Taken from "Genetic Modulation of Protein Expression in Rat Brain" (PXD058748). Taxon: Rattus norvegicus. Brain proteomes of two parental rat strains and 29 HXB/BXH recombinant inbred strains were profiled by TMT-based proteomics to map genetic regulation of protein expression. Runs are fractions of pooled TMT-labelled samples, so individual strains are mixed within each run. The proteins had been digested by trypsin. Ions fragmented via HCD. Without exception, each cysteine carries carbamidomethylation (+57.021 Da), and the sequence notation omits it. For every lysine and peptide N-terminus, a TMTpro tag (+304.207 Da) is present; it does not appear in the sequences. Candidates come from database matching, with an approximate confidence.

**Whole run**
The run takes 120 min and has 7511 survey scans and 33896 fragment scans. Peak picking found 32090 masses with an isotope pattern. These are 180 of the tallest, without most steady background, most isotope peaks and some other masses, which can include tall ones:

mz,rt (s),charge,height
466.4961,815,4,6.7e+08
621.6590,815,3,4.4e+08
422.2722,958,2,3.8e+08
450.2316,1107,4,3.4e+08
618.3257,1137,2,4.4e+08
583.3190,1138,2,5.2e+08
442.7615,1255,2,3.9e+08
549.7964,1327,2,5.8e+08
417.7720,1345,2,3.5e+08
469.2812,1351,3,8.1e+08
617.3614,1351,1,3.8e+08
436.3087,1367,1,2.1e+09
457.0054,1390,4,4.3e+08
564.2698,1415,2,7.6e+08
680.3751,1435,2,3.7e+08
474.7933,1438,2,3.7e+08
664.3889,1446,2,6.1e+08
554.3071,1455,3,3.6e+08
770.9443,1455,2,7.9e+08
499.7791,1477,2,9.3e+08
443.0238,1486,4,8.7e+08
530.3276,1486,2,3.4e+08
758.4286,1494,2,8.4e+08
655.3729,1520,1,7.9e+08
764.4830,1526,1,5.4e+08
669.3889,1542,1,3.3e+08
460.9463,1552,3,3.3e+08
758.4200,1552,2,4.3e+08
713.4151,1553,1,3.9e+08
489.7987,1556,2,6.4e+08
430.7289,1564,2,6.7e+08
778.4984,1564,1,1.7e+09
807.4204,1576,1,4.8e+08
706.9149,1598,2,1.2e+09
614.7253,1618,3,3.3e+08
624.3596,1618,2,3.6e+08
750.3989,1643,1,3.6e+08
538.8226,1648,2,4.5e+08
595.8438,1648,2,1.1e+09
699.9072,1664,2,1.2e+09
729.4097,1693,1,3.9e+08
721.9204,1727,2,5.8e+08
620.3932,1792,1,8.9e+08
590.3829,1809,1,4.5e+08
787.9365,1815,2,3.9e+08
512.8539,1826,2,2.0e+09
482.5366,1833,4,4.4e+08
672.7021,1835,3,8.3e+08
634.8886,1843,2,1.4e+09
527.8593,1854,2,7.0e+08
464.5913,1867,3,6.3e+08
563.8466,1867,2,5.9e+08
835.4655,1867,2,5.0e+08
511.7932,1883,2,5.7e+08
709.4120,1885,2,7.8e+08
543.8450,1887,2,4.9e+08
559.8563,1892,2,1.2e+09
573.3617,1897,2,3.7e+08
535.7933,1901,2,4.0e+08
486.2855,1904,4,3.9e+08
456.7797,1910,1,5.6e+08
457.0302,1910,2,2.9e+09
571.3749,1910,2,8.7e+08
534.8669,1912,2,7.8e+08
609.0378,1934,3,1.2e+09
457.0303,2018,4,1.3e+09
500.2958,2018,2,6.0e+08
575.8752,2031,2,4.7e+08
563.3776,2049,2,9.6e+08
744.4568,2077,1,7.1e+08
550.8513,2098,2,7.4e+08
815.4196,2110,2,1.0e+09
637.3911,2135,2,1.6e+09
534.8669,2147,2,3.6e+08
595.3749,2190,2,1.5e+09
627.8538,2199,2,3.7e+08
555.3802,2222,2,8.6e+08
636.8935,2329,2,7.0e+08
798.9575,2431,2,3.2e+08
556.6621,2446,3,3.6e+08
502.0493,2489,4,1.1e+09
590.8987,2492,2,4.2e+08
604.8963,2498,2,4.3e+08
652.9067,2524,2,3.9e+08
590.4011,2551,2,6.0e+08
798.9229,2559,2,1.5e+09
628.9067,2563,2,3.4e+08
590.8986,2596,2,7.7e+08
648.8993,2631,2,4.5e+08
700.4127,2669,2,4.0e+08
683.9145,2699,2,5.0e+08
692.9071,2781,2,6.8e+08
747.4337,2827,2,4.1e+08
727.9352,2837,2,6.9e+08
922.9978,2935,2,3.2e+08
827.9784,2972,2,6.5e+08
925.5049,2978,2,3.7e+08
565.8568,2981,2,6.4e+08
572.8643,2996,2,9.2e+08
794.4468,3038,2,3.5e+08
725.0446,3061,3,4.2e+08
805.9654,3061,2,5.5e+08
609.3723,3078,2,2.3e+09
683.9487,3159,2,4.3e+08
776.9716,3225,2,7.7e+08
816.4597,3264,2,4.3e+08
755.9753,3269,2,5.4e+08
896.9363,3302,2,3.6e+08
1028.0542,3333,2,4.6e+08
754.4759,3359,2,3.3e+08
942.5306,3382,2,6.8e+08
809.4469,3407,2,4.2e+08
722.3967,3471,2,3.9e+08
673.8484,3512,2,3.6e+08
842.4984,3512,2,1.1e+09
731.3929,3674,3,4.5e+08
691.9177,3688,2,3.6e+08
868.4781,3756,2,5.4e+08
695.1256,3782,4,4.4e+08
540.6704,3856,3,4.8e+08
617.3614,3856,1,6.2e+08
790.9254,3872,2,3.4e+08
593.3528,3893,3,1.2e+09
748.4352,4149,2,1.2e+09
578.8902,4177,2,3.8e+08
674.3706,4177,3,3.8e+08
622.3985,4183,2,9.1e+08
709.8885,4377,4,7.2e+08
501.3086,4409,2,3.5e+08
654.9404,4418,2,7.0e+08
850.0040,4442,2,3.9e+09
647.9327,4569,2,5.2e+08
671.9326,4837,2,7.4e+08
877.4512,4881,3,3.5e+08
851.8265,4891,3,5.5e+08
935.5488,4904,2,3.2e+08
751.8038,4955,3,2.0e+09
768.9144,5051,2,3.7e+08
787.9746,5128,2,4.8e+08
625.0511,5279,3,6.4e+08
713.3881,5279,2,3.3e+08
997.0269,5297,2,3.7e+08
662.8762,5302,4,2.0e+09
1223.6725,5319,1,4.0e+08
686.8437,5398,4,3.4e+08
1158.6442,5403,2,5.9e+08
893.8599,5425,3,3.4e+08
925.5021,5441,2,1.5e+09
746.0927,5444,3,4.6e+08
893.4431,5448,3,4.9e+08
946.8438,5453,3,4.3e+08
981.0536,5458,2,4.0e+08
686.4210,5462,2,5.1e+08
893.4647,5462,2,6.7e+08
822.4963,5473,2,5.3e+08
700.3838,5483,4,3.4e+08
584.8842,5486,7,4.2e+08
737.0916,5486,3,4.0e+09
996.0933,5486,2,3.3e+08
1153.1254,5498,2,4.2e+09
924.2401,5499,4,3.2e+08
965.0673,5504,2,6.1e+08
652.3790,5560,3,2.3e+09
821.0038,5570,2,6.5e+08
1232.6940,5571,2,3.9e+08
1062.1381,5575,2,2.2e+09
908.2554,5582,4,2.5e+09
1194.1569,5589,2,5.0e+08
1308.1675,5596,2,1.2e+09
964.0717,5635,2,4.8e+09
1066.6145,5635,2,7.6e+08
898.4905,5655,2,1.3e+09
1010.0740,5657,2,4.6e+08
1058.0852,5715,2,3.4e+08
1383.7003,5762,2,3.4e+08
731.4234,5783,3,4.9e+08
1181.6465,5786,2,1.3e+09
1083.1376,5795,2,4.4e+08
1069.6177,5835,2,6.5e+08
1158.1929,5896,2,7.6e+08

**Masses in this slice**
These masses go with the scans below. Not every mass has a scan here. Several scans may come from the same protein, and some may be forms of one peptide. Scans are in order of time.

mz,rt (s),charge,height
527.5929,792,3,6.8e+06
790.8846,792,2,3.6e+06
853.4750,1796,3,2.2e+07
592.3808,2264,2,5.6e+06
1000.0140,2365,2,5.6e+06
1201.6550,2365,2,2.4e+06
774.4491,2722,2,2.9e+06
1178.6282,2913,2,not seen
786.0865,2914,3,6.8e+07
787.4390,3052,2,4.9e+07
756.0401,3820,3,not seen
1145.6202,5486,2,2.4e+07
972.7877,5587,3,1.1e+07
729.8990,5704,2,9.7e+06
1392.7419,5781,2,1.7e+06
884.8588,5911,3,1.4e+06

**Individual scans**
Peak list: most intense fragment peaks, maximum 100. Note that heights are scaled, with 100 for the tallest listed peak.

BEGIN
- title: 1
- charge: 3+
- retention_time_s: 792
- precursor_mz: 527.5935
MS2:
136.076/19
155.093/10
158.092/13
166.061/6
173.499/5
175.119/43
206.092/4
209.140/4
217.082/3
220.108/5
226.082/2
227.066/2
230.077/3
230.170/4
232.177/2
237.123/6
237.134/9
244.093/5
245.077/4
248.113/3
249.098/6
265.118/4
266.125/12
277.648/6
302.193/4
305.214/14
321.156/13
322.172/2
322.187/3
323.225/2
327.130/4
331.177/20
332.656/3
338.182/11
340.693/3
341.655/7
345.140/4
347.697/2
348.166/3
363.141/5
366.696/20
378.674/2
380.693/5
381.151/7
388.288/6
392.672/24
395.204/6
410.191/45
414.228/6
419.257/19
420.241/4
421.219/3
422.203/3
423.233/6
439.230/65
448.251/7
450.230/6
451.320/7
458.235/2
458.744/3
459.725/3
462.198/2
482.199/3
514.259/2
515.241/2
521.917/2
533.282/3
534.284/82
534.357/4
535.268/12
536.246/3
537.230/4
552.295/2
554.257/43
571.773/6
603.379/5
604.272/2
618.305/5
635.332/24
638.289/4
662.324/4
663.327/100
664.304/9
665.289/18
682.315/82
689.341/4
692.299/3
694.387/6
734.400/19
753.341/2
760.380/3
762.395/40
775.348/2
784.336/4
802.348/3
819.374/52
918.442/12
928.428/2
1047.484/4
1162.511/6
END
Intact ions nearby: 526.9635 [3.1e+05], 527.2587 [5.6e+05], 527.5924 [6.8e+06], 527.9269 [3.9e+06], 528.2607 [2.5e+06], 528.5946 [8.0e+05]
First choice: NDEVHQDTYR - high
Ions assigned: 663.327 b3, 682.315 y5, 534.284 b2, 439.230 y3, 819.374 y6, 410.191 y6++, 175.119 y1, 554.257 y4, 762.395 b4, 635.332 a3, 136.076 immonium Y, 734.400 a4, 419.257 b1, 665.289 y5-NH3, 305.214 cleaved tag, 158.092 y1-NH3, 321.156 y2-NH3, 266.125 internal-HQ, 918.442 y7, 338.182 y2, 237.134 internal-VH, 664.304 y5-H2O, 381.151 internal-HQD, 450.230 b5++, 1162.511 y9, 571.773 b7++, 237.123 internal-TY-CO, 244.093 internal-QD, 245.077 internal-DE, 1047.484 y8, 265.118 internal-TY, 209.140 internal-VH-CO, 537.230 y4-NH3, 327.130 internal-QDT-H2O, 345.140 internal-QDT, 802.348 y6-NH3, 459.725 y7++, 422.203 y3-NH3, 536.246 y4-H2O, 421.219 y3-H2O, 482.199 internal-HQDT, 217.082 internal-DT, 332.656 y5-H2O++, 514.259 b6++, 521.917 prec-NH3+++, 515.241 y8-H2O++, 227.066 internal-DE-H2O

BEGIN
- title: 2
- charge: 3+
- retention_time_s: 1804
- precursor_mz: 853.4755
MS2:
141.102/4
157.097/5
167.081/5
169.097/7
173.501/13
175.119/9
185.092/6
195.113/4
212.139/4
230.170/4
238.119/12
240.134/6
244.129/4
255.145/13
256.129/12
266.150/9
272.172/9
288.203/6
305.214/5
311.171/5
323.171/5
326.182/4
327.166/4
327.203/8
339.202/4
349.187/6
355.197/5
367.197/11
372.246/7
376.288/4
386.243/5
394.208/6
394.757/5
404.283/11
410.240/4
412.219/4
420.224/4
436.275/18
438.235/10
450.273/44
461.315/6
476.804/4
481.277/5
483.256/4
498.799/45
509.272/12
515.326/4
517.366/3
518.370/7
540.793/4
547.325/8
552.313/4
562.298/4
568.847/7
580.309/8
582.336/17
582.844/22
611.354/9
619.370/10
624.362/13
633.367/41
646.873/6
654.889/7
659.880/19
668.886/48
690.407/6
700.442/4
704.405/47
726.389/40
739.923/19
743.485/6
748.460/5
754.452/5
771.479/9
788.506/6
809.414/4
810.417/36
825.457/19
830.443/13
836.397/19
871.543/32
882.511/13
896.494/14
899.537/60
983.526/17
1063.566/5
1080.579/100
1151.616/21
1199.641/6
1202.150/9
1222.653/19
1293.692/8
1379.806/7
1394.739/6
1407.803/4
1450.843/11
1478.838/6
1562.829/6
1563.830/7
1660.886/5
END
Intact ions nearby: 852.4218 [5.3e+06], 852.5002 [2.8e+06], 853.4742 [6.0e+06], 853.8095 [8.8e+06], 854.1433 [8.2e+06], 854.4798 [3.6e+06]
First choice: RAPAAQPPATAAAPSAVGSPAAAPR - high
Ions assigned: 1080.579 y12, 899.537 b6, 668.886 b11++, 704.405 b12++, 498.799 b7++, 450.273 b6++, 633.367 b10++, 726.389 y8, 871.543 a6, 582.844 b9++, 1151.616 y13, 659.880 b11-H2O++, 739.923 b13++, 1222.653 y14, 825.457 y9, 582.336 y6, 983.526 y11, 896.494 y10, 830.443 y19++, 255.145 y2-NH3, 624.362 b10-H2O++, 882.511 b6-NH3, 256.129 internal-APS, 509.272 internal-PPATAA, 238.119 internal-APS-H2O, 1450.843 a13, 367.197 internal-PPAT, 438.235 internal-PPATA, 272.172 y2, 175.119 y1, 266.150 internal-PPA, 771.479 b5, 547.325 b8++, 1293.692 y15, 1379.806 a12, 169.097 internal-AP, 1563.830 y18 isotope, 240.134 internal-APA, 185.092 internal-PS, 394.208 internal-AQPP, 743.485 a5, 1478.838 b13, 1394.739 y16, 461.315 b1, 1562.829 y18, 167.081 internal-PS-H2O, 754.452 b5-NH3, 305.214 cleaved tag, 355.197 internal-PSAV, 157.097 internal-VG, 311.171 internal-APAA, 386.243 b5++, 323.171 internal-QPP, 244.129 internal-ATA, 515.326 b2-NH3, 540.793 y12++, 562.298 internal-PAAQPP, 1407.803 b12, 195.113 internal-PP, 326.182 y3-NH3, 483.256 y11-H2O++, 412.219 internal-PATAA, 700.442 b4, 141.102 internal-AP-CO, 327.166 internal-AAPS

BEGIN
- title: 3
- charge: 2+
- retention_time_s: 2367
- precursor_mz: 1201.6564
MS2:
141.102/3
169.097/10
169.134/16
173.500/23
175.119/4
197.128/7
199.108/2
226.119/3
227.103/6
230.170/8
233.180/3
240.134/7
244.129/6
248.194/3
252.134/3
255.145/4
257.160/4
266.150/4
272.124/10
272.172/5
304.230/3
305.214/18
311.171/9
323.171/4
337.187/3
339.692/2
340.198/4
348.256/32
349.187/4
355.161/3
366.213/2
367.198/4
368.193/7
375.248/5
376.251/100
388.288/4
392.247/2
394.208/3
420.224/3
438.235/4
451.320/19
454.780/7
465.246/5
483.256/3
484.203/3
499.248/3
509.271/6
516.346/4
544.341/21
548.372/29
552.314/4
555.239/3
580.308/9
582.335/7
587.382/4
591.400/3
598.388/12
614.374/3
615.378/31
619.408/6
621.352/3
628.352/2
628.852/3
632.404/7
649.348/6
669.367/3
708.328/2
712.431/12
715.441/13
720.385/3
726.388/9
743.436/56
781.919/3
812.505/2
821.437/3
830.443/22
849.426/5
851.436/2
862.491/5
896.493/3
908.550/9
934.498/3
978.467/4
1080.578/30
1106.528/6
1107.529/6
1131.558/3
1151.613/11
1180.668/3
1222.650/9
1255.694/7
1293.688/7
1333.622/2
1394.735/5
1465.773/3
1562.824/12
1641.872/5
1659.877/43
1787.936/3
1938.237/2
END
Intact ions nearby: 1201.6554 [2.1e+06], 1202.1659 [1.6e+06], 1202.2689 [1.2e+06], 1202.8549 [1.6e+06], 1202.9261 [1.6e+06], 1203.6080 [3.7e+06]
Compared with scan 2, the neutral mass is about 156.11 Da lighter. Shared peaks include scan 2's y10, y12, y13, y14, y15, y16, y18 and y19++. Shifted by that mass: scan 2's b4 to 544.341 (b3 here), b5 to 615.378 (b4 here), b6 to 743.436 (b5 here), y9 to 669.367 (y7 here).
First choice: APAAQPPATAAAPSAVGSPAAAPR - high
Ions assigned: 376.251 b1, 743.436 b5, 1659.877 y19, 348.256 a1, 615.378 b4, 1080.578 y12, 830.443 y19++, 544.341 b3, 305.214 cleaved tag, 715.441 a5, 1562.824 y18, 1151.613 y13, 169.097 internal-PA, 726.388 y8, 311.171 internal-AAAP, 1222.650 y14, 240.134 internal-PAA, 368.193 internal-PAAQ, 1293.688 y15, 582.335 y6, 244.129 internal-ATA, 509.271 internal-PPATAA, 1394.735 y16, 272.172 y2, 1641.872 y19-H2O, 465.246 internal-PAAQP, 516.346 a3, 255.145 y2-NH3, 323.171 internal-QPP, 367.198 internal-PPAT, 587.382 a4, 438.235 internal-PPATA, 266.150 internal-PPA, 175.119 y1, 669.367 y7, 394.208 internal-AQPP, 1787.936 y20, 821.437 y19-H2O++, 1465.773 y17, 896.493 y10, 226.119 internal-QP, 141.102 internal-PA-CO, 1180.668 b10, 781.919 y18++, 483.256 internal-PATAAA, 499.248 internal-PSAVGS

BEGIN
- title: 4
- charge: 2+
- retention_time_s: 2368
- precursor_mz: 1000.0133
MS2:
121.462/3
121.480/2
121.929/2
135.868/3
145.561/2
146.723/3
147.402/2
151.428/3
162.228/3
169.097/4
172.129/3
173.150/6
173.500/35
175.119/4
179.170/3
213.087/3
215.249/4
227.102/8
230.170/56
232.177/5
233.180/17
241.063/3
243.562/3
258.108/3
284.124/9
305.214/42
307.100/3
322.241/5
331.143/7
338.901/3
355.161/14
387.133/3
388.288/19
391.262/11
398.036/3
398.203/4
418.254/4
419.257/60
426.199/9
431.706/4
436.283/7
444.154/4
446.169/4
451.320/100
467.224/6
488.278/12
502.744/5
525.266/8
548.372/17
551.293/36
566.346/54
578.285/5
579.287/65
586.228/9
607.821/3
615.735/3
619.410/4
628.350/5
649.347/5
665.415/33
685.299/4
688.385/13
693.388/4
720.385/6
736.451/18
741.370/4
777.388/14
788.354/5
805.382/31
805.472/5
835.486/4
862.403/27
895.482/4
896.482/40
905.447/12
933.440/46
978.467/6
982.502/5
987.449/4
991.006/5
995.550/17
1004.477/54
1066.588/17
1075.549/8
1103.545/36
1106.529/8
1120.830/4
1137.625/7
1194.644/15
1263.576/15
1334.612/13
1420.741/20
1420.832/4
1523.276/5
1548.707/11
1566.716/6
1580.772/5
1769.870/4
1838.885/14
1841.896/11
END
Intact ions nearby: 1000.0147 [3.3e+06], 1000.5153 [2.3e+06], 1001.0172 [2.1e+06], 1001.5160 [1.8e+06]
First choice: NCPEGAAVCAVDK - high
Ions assigned: 451.320 y1, 579.287 b2, 419.257 b1, 566.346 y2, 1004.477 b7, 933.440 b6, 305.214 cleaved tag, 896.482 y5, 551.293 a2, 1103.545 b8, 665.415 y3, 805.382 b4, 862.403 b5, 1420.741 y11, 736.451 y4, 995.550 y6, 1066.588 y7, 1194.644 y9, 1263.576 b9, 777.388 a4, 355.161 internal-PEGA, 1334.612 b10, 905.447 a6, 391.262 a1, 1548.707 b12, 426.199 internal-PEGAA, 284.124 internal-PEG, 525.266 internal-PEGAAV, 227.102 internal-PE, 1075.549 a8, 331.143 internal-AVC, 1137.625 y8, 991.006 prec-H2O++, 788.354 b4-NH3, 1580.772 y12, 987.449 b7-NH3, 446.169 internal-CAVD, 444.154 internal-CPEG, 387.133 internal-CPE, 258.108 internal-EGA

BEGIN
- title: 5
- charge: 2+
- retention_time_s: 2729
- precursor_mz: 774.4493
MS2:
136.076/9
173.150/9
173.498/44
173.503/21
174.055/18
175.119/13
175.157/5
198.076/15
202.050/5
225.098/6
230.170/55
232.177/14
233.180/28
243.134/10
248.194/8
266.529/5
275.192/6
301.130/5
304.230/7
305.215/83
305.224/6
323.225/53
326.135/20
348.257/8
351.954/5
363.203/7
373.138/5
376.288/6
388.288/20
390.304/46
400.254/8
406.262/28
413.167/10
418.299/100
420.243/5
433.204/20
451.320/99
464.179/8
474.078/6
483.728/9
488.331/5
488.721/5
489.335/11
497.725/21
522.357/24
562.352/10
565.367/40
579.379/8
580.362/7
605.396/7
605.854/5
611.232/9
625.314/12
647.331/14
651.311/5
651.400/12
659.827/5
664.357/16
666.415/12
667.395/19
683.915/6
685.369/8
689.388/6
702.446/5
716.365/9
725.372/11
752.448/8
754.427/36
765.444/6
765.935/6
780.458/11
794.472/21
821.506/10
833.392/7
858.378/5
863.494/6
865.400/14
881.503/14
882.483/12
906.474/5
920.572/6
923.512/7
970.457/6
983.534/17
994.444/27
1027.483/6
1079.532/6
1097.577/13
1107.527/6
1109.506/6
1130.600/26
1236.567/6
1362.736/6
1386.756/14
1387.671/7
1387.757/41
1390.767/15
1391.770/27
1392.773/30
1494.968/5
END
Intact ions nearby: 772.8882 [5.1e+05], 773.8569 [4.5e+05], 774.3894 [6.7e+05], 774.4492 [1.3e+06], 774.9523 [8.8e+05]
First choice: IFTQSSEK - high
Ions assigned: 418.299 b1, 451.320 y1, 305.215 cleaved tag, 390.304 a1, 565.367 b2, 754.427 y4, 1130.600 y7, 794.472 b4, 667.395 y3, 983.534 y6, 881.503 b5, 1097.577 b7, 666.415 b3, 882.483 y5, 562.352 y2-H2O, 580.362 y2, 765.444 prec-H2O++, 765.935 prec-NH3++, 863.494 b5-H2O

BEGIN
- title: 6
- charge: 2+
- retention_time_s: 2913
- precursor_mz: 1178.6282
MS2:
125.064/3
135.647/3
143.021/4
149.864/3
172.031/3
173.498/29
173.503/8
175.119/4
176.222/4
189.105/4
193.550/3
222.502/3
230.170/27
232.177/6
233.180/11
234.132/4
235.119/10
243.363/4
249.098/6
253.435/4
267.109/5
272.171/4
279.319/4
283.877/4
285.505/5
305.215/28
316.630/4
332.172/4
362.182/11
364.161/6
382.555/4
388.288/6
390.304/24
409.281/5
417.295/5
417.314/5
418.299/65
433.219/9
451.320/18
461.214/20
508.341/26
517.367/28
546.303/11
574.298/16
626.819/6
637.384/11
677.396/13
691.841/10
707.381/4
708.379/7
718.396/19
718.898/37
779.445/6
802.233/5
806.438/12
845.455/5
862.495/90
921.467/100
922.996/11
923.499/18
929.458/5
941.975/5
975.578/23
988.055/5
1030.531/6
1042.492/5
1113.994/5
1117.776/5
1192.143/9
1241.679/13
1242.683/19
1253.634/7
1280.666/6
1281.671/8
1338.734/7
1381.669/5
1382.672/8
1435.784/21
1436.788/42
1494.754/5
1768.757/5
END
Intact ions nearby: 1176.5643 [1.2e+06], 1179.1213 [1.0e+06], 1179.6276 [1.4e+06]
First choice: LVCEDPPHELPQEGK - high
Ions assigned: 921.467 b5, 862.495 y5, 418.299 b1, 305.215 cleaved tag, 517.367 b2, 508.341 y2, 390.304 a1, 975.578 y6, 1435.784 y10, 461.214 internal-PPHE, 718.396 y10++, 1242.683 y8 isotope, 451.320 y1, 574.298 internal-PPHEL, 1241.679 y8, 677.396 b3, 806.438 b4, 637.384 y3, 235.119 internal-PH, 1382.672 b9 isotope, 1338.734 y9, 626.819 b8++, 364.161 internal-PHE, 249.098 internal-HE-H2O, 1494.754 b10, 1381.669 b9, 267.109 internal-HE, 332.172 internal-PPH

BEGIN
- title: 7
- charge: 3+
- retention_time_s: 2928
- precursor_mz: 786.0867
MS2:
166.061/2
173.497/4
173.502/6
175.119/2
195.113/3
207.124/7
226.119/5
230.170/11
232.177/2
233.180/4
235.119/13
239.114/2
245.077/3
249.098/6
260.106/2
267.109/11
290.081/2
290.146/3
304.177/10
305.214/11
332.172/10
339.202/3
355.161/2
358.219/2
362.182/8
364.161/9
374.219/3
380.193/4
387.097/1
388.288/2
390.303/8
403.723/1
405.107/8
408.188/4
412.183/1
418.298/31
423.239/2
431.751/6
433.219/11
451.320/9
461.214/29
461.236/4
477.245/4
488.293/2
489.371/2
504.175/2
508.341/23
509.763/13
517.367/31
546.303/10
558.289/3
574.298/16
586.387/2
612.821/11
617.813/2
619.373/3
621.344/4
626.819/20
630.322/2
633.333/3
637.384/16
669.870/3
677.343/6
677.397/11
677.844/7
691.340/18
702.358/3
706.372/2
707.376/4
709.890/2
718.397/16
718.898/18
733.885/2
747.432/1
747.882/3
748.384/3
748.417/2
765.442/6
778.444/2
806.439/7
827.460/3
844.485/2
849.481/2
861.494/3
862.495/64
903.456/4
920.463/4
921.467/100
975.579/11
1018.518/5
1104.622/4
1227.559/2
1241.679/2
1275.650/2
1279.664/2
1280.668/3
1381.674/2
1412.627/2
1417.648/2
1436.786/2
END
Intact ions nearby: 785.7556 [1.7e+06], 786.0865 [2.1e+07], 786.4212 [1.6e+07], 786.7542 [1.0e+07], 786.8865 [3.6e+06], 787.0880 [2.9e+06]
The same neutral mass as scan 6, in a different charge state and at about the same time. Shared peaks include scan 6's b9, y1, y2, y3, y5, y6, y8 and y10++.
First choice: LVCEDPPHELPQEGK - high
Ions assigned: 921.467 b5, 862.495 y5, 418.298 b1, 517.367 b2, 461.214 internal-PPHE, 508.341 y2, 626.819 b8++, 718.898 y10++ isotope, 691.340 b9++, 637.384 y3, 718.397 y10++, 574.298 internal-PPHEL, 235.119 internal-PH, 267.109 internal-HE, 305.214 cleaved tag, 975.579 y6, 677.397 b3, 332.172 internal-PPH, 451.320 y1, 364.161 internal-PHE, 405.107 internal-CED, 390.303 a1, 362.182 internal-HEL-H2O, 806.439 b4, 207.124 internal-PH-CO, 765.442 y4, 431.751 y5++, 249.098 internal-HE-H2O, 1018.518 b6, 226.119 internal-PQ, 1104.622 y7, 621.344 y8++, 903.456 b5-H2O, 380.193 internal-HEL, 477.245 internal-PHEL, 339.202 internal-LPQ, 748.384 b10++ isotope, 245.077 internal-ED, 669.870 y9++, 702.358 internal-PHELPQ, 195.113 internal-PP, 747.882 b10++, 619.373 y3-H2O, 374.219 y4-H2O++, 1241.679 y8, 709.890 y10-NH3++, 355.161 internal-PQE, 748.417 y4-NH3, 239.114 internal-HE-CO, 844.485 y5-H2O, 778.444 a4, 489.371 a2, 1381.674 b9, 423.239 y5-NH3++, 290.081 internal-CE, 488.293 y6++, 260.106 internal-VC, 504.175 internal-VCED, 617.813 b8-H2O++, 412.183 internal-PQEG, 387.097 internal-CED-H2O, 747.432 y4-H2O

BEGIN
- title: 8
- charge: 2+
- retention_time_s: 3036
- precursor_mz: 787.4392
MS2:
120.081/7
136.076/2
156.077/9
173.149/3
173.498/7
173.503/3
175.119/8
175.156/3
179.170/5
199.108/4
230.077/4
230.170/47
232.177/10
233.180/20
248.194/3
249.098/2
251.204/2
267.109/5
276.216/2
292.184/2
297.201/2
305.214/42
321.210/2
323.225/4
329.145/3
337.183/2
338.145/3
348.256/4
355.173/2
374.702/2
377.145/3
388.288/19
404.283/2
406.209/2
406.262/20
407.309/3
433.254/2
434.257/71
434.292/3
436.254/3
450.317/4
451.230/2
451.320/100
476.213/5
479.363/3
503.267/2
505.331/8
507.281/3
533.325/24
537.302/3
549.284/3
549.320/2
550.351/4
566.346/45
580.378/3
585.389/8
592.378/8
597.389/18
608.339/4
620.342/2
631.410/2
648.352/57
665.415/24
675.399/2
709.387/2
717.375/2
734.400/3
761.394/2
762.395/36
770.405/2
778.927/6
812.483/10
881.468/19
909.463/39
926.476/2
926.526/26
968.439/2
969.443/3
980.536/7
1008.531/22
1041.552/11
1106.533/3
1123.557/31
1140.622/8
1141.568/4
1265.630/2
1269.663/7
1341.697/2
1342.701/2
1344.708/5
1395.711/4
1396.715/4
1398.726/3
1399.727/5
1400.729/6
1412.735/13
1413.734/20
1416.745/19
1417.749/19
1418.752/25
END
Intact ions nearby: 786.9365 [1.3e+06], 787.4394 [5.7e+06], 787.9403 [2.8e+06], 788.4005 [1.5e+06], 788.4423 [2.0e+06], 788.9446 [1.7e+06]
First choice: EVDNFVDK - high
Ions assigned: 451.320 y1, 434.257 b1, 648.352 b3, 566.346 y2, 305.214 cleaved tag, 909.463 b5, 762.395 b4, 1123.557 b7, 926.526 y5, 665.415 y3, 533.325 b2, 1008.531 b6, 406.262 a1, 881.468 a5, 1041.552 y6, 812.483 y4, 1140.622 y7, 505.331 a2, 980.536 a6, 120.081 immonium F, 778.927 prec-NH3++, 476.213 internal-VDNF, 230.077 internal-DN, 1106.533 b7-NH3, 329.145 internal-VDN, 734.400 a4, 377.145 internal-DNF, 434.292 y1-NH3, 549.320 y2-NH3

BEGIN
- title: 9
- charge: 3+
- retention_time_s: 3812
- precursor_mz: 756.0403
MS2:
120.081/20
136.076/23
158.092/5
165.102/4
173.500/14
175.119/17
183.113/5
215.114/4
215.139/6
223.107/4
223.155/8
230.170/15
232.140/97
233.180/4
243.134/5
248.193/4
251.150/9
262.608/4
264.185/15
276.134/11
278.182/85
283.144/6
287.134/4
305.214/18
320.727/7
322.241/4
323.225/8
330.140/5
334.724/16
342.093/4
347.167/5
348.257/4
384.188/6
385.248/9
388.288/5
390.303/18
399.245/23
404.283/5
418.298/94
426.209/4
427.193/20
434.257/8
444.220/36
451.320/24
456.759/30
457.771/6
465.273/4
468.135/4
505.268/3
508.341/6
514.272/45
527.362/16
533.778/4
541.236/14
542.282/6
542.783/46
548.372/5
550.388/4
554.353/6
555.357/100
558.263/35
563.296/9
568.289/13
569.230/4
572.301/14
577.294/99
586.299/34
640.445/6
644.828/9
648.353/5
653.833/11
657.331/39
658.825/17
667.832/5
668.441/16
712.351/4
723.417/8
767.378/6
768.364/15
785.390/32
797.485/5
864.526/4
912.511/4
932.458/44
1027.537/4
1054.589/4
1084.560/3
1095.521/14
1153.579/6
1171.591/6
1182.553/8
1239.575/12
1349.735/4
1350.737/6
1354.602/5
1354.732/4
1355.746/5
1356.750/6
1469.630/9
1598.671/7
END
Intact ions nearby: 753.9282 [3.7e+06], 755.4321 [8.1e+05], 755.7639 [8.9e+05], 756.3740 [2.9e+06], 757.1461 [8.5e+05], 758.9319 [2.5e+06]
First choice: IHIEDDGSYFQVNPDGR - high
Ions assigned: 555.357 b2, 577.294 b8-H2O++, 232.140 y2, 418.298 b1, 278.182 b2++, 542.783 b7++, 514.272 b6++, 932.458 y8, 657.331 y6, 444.220 y4, 558.263 y5, 586.299 b8++, 785.390 y7, 456.759 b5++, 399.245 b4++, 136.076 immonium Y, 427.193 y4-NH3, 120.081 immonium F, 305.214 cleaved tag, 390.303 a1, 658.825 b9-H2O++, 175.119 y1, 527.362 a2, 334.724 b3++, 668.441 b3, 768.364 y7-NH3, 1095.521 y9, 541.236 y5-NH3, 1239.575 y11, 276.134 internal-FQ, 251.150 internal-HI, 1469.630 y13, 223.155 internal-HI-CO, 1182.553 y10, 1598.671 y14, 1171.591 b8, 767.378 y7-H2O, 1153.579 b8-H2O, 215.139 internal-IE-CO, 640.445 a3, 243.134 internal-IE, 1354.602 y12, 797.485 b4, 667.832 b9++, 158.092 y1-NH3, 330.140 y3-NH3, 347.167 y3, 912.511 b5, 533.778 b7-H2O++, 1027.537 b6, 215.114 y2-NH3, 426.209 y4-H2O, 1084.560 b7, 505.268 b6-H2O++

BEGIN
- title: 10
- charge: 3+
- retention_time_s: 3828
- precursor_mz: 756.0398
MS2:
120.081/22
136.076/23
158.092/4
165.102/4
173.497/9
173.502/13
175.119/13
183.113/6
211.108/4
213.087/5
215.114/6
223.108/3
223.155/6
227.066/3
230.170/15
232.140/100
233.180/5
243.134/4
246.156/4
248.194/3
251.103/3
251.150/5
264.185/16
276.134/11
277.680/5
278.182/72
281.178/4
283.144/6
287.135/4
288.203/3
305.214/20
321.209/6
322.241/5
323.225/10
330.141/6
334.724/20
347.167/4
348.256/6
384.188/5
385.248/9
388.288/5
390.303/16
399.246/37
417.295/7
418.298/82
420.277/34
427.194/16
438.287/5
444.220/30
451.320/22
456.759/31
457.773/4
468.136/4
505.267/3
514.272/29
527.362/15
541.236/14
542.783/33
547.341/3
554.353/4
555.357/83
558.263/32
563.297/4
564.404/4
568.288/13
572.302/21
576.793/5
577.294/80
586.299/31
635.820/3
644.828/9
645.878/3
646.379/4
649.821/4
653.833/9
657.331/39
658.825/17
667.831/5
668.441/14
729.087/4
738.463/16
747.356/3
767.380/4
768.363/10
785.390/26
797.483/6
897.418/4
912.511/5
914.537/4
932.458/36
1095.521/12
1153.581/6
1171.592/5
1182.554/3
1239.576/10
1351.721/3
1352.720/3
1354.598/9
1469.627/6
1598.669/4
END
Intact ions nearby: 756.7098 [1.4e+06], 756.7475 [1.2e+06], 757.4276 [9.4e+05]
Same precursor as scan 9 and at about the same time. Shared peaks include that scan's y7, y8, y9, y10, y11, y12, y13 and y14.
First choice: IHIEDDGSYFQVNPDGR - high
Ions assigned: 232.140 y2, 555.357 b2, 418.298 b1, 577.294 b8-H2O++, 278.182 b2++, 657.331 y6, 399.246 b4++, 932.458 y8, 542.783 b7++, 558.263 y5, 456.759 b5++, 586.299 b8++, 444.220 y4, 514.272 b6++, 785.390 y7, 136.076 immonium Y, 120.081 immonium F, 334.724 b3++, 305.214 cleaved tag, 658.825 b9-H2O++, 427.194 y4-NH3, 390.303 a1, 527.362 a2, 541.236 y5-NH3, 668.441 b3, 175.119 y1, 1095.521 y9, 276.134 internal-FQ, 768.363 y7-NH3, 1239.576 y11, 1354.598 y12, 223.155 internal-HI-CO, 215.114 y2-NH3, 1153.581 b8-H2O, 797.483 b4, 1469.627 y13, 330.141 y3-NH3, 912.511 b5, 1171.592 b8, 667.831 b9++, 251.150 internal-HI, 213.087 internal-PD, 1598.669 y14, 243.134 internal-IE, 347.167 y3, 158.092 y1-NH3, 767.380 y7-H2O, 223.108 internal-SY-CO, 1182.554 y10, 251.103 internal-SY, 505.267 b6-H2O++

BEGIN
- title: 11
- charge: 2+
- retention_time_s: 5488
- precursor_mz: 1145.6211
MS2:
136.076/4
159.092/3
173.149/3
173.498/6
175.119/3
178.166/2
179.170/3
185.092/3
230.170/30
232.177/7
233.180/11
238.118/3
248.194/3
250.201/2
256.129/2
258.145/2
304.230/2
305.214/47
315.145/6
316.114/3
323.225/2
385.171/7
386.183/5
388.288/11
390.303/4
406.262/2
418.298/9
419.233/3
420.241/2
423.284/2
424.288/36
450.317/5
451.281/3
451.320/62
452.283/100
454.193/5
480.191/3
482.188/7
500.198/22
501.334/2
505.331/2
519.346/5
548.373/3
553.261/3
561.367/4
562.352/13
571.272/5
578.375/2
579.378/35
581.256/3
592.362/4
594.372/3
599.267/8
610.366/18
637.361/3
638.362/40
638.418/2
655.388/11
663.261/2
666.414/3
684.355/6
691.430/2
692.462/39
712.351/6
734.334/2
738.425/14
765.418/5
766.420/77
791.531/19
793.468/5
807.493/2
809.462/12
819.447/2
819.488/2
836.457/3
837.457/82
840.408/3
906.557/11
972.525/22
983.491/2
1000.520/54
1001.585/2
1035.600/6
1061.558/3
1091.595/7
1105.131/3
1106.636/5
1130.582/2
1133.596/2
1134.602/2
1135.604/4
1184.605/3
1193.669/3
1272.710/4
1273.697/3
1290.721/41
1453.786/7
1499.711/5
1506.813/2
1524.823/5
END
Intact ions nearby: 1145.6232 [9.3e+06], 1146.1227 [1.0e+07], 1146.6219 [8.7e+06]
First choice: FWQAYPSAEDVLQK - high
Ions assigned: 452.283 b1, 837.457 b4, 766.420 b3, 451.320 y1, 1000.520 b5, 305.214 cleaved tag, 1290.721 y9, 638.362 b2, 692.462 y3, 424.288 a1, 579.378 y2, 500.198 internal-PSAED, 972.525 a5, 791.531 y4, 610.366 a2, 738.425 a3, 562.352 y2-NH3, 809.462 a4, 906.557 y5, 599.267 internal-PSAEDV, 1453.786 y10, 385.171 internal-PSAE, 1035.600 y6, 315.145 internal-WQ, 1524.823 y11, 1499.711 b10, 1106.636 y7, 386.183 internal-WQA, 561.367 y2-H2O, 136.076 immonium Y, 1272.710 y9-H2O, 159.092 immonium W, 185.092 internal-PS, 1193.669 y8, 316.114 internal-AED, 1184.605 b7, 1273.697 y9-NH3, 238.118 internal-PSA-H2O, 819.447 b4-H2O, 1506.813 y11-H2O, 983.491 b5-NH3, 256.129 internal-PSA

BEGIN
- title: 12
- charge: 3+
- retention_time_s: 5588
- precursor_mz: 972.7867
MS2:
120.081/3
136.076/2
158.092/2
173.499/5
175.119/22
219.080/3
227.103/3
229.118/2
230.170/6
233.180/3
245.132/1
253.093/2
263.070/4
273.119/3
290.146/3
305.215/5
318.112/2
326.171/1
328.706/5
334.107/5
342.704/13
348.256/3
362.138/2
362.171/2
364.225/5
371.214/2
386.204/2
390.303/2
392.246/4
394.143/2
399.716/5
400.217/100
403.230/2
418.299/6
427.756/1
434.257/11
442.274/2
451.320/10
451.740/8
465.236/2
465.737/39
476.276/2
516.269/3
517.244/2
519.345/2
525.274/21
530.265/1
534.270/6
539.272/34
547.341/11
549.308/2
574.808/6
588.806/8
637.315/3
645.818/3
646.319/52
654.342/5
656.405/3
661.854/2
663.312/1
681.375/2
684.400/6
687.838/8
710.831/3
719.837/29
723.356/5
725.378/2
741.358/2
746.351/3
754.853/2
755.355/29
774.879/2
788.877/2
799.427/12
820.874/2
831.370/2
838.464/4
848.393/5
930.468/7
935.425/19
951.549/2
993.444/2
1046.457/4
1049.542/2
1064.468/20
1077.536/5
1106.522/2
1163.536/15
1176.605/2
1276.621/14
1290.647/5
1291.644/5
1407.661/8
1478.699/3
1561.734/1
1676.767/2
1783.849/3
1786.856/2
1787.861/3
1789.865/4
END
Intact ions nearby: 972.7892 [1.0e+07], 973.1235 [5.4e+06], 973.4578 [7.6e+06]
First choice: ELHDMFVDM[+15.9949]AMLVESQGEMIDR - high
Ions assigned: 400.217 b4++, 646.319 b8++, 465.737 b5++, 539.272 b6++, 719.837 b9++, 755.355 b10++, 175.119 y1, 1064.468 y9, 935.425 y8, 1163.536 y10, 1276.621 y11, 342.704 b3++, 799.427 b4, 434.257 b1, 547.341 b2, 1407.661 y12, 588.806 b7++, 930.468 b5, 684.400 b3, 534.270 y4, 305.215 cleaved tag, 1077.536 b6, 334.107 internal-DM[+15.9949]A, 848.393 y7, 1046.457 y9-H2O, 263.070 internal-DM[+15.9949], 1478.699 y13, 710.831 b9-H2O++, 273.119 y2-NH3, 290.146 y2, 120.081 immonium F, 746.351 b10-H2O++, 656.405 a3, 219.080 internal-M[+15.9949]A, 637.315 b8-H2O++, 403.230 y3, 1049.542 a6, 820.874 b11++, 1176.605 b7, 362.138 internal-VDM[+15.9949], 362.171 internal-FVD, 394.143 internal-DMF, 253.093 internal-HD, 1676.767 y15-CH4SO, 831.370 y7-NH3, 519.345 a2, 229.118 internal-VE, 158.092 y1-NH3, 318.112 internal-GEM, 386.204 y3-NH3, 517.244 y4-NH3, 1561.734 y14-CH4SO, 663.312 y5, 530.265 b6-H2O++, 245.132 internal-ML

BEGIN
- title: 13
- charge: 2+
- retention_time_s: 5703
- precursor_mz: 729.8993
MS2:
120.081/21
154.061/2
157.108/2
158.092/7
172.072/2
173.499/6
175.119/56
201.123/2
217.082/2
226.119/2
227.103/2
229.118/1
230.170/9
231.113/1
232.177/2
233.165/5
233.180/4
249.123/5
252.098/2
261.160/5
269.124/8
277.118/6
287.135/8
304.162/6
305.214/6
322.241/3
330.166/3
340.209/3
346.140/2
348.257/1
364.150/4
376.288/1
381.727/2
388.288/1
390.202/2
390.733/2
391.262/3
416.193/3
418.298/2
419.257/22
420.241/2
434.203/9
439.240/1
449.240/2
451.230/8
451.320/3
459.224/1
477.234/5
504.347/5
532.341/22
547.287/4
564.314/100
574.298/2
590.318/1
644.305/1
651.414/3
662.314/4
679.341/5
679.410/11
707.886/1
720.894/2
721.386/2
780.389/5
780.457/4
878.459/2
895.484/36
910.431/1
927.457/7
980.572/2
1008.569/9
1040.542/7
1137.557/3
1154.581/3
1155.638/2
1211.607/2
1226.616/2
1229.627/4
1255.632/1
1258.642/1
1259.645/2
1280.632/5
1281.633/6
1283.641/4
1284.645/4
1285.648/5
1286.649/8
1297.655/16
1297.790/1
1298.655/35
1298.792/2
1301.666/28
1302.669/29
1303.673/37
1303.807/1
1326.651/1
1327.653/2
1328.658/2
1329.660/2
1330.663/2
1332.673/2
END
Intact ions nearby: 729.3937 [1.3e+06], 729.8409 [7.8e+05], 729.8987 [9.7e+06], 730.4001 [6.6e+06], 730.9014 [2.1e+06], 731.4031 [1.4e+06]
First choice: NLFTDLFER - high
Ions assigned: 564.314 y4, 175.119 y1, 895.484 b5, 419.257 b1, 532.341 b2, 120.081 immonium F, 679.410 b3, 434.203 y3-NH3, 1008.569 b6, 451.230 y3, 287.135 y2-NH3, 158.092 y1-NH3, 927.457 y7, 1040.542 y8, 277.118 internal-FE, 304.162 y2, 305.214 cleaved tag, 233.165 internal-LF-CO, 261.160 internal-LF, 477.234 internal-LFTD, 679.341 y5, 780.389 y6, 249.123 internal-FT, 504.347 a2, 780.457 b4, 547.287 y4-NH3, 364.150 internal-FTD, 662.314 y5-NH3, 391.262 a1, 330.166 internal-TDL, 651.414 a3, 346.140 internal-FTD-H2O, 157.108 y1-H2O, 980.572 a6, 720.894 prec-H2O++, 878.459 b5-NH3, 721.386 prec-NH3++, 1155.638 b7, 217.082 internal-TD, 201.123 internal-DL-CO, 390.202 internal-LFE, 910.431 y7-NH3, 231.113 internal-FT-H2O, 229.118 internal-DL

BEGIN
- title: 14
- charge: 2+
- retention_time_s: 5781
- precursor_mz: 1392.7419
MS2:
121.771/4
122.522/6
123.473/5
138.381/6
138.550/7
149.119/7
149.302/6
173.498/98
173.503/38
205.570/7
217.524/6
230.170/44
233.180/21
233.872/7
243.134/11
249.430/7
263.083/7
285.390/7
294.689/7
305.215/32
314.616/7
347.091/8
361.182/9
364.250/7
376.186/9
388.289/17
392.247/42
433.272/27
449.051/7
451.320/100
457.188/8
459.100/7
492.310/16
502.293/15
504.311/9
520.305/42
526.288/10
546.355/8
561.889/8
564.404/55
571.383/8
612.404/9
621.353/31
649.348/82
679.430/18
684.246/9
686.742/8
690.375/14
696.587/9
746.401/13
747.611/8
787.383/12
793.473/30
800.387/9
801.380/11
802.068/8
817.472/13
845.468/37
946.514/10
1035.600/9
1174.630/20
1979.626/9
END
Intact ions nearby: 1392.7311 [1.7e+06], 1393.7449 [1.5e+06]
First choice: SQEPVTLDFLDAELENDIK - high
Ions assigned: 451.320 y1, 649.348 b3, 564.404 y2, 520.305 b2, 392.247 b1, 845.468 b5, 305.215 cleaved tag, 621.353 a3, 793.473 y4, 1174.630 b8, 679.430 y3, 492.310 a2, 502.293 b2-H2O, 817.472 a5, 746.401 b4, 243.134 internal-EL, 946.514 b6, 526.288 internal-PVTLD, 376.186 internal-LDF, 1035.600 y6, 364.250 a1

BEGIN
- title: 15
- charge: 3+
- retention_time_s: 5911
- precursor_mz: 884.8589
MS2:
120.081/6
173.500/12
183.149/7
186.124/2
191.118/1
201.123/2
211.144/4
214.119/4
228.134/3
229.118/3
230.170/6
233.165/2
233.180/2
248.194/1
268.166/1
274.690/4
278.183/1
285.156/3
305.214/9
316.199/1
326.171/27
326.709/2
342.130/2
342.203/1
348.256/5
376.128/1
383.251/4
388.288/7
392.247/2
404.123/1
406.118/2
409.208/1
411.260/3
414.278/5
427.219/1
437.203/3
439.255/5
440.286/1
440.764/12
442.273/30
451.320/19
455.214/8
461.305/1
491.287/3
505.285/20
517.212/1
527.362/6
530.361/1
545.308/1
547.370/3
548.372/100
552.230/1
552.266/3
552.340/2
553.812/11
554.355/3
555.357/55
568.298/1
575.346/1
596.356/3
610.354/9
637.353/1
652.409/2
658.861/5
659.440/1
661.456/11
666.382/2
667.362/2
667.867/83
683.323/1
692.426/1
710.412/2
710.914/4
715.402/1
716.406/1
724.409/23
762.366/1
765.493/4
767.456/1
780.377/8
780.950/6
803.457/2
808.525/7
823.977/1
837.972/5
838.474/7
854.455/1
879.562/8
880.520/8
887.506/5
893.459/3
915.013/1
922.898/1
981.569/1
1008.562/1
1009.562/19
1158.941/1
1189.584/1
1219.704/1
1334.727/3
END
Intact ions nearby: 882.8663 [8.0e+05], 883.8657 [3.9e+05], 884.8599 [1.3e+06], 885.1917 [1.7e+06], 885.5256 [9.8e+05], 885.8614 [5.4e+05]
First choice: HIPLDEPIDLLNVAFLPK - high
Ions assigned: 548.372 y2, 667.867 b9++, 555.357 b2, 442.273 b1, 326.171 internal-PLD, 724.409 b10++, 505.285 b6++, 1009.562 b6, 451.320 y1, 440.764 b5++, 553.812 b7++, 661.456 y3, 305.214 cleaved tag, 610.354 b8++, 879.562 y5, 880.520 b5, 455.214 internal-PLDE, 808.525 y4, 838.474 b12++ isotope, 183.149 internal-IP-CO, 527.362 a2, 780.950 b11++, 120.081 immonium F, 837.972 b12++, 887.506 b13++, 439.255 internal-IPLD, 414.278 a1, 658.861 b9-H2O++, 274.690 y2++, 214.119 internal-NV, 765.493 b4, 211.144 internal-IP, 383.251 b4++, 228.134 internal-LN, 552.266 internal-PLDEP, 1334.727 b9, 285.156 internal-NVA, 229.118 internal-LD, 666.382 internal-PIDLLN, 201.123 internal-LD-CO, 342.130 internal-DEP, 326.709 b3++, 652.409 b3, 186.124 internal-NV-CO, 552.340 internal-PIDLL, 1219.704 b8, 440.286 y5++, 342.203 internal-IDL, 530.361 y2-H2O, 715.402 b10-H2O++, 278.183 b2++, 981.569 a6

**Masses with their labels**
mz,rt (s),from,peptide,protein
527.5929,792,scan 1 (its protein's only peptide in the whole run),NDEVHQDTYR,Tbc1d22a (rests on one peptide)
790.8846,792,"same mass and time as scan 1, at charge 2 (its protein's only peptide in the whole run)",NDEVHQDTYR,Tbc1d22a (rests on one peptide)
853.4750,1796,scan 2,RAPAAQPPATAAAPSAVGSPAAAPR,Zbed5
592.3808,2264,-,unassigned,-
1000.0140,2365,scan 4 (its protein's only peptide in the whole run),NCPEGAAVCAVDK,Igf2r (rests on one peptide)
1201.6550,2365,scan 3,APAAQPPATAAAPSAVGSPAAAPR,Zbed5
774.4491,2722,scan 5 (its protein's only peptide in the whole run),IFTQSSEK,Dcun1d1 (rests on one peptide)
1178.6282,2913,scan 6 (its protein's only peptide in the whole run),LVCEDPPHELPQEGK,Pde2a (rests on one peptide)
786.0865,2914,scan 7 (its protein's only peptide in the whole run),LVCEDPPHELPQEGK,Pde2a (rests on one peptide)
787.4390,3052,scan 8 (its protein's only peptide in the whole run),EVDNFVDK,Arcn1 (rests on one peptide)
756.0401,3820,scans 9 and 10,IHIEDDGSYFQVNPDGR,Ciao3
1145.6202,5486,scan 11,FWQAYPSAEDVLQK,Uba6
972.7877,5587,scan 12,ELHDMFVDM[+15.9949]AMLVESQGEMIDR,Stx1b
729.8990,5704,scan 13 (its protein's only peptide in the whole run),NLFTDLFER,Csnk1g1 (rests on one peptide)
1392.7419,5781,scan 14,SQEPVTLDFLDAELENDIK,Cacna2d1
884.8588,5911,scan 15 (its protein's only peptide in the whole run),HIPLDEPIDLLNVAFLPK,Asnsd1 (rests on one peptide)

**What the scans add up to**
- Scans 2 and 3: 2 peptides of RCG21454 (Zbed5, A6J0P3). These scans cover residues 28-52 of its 757 residues.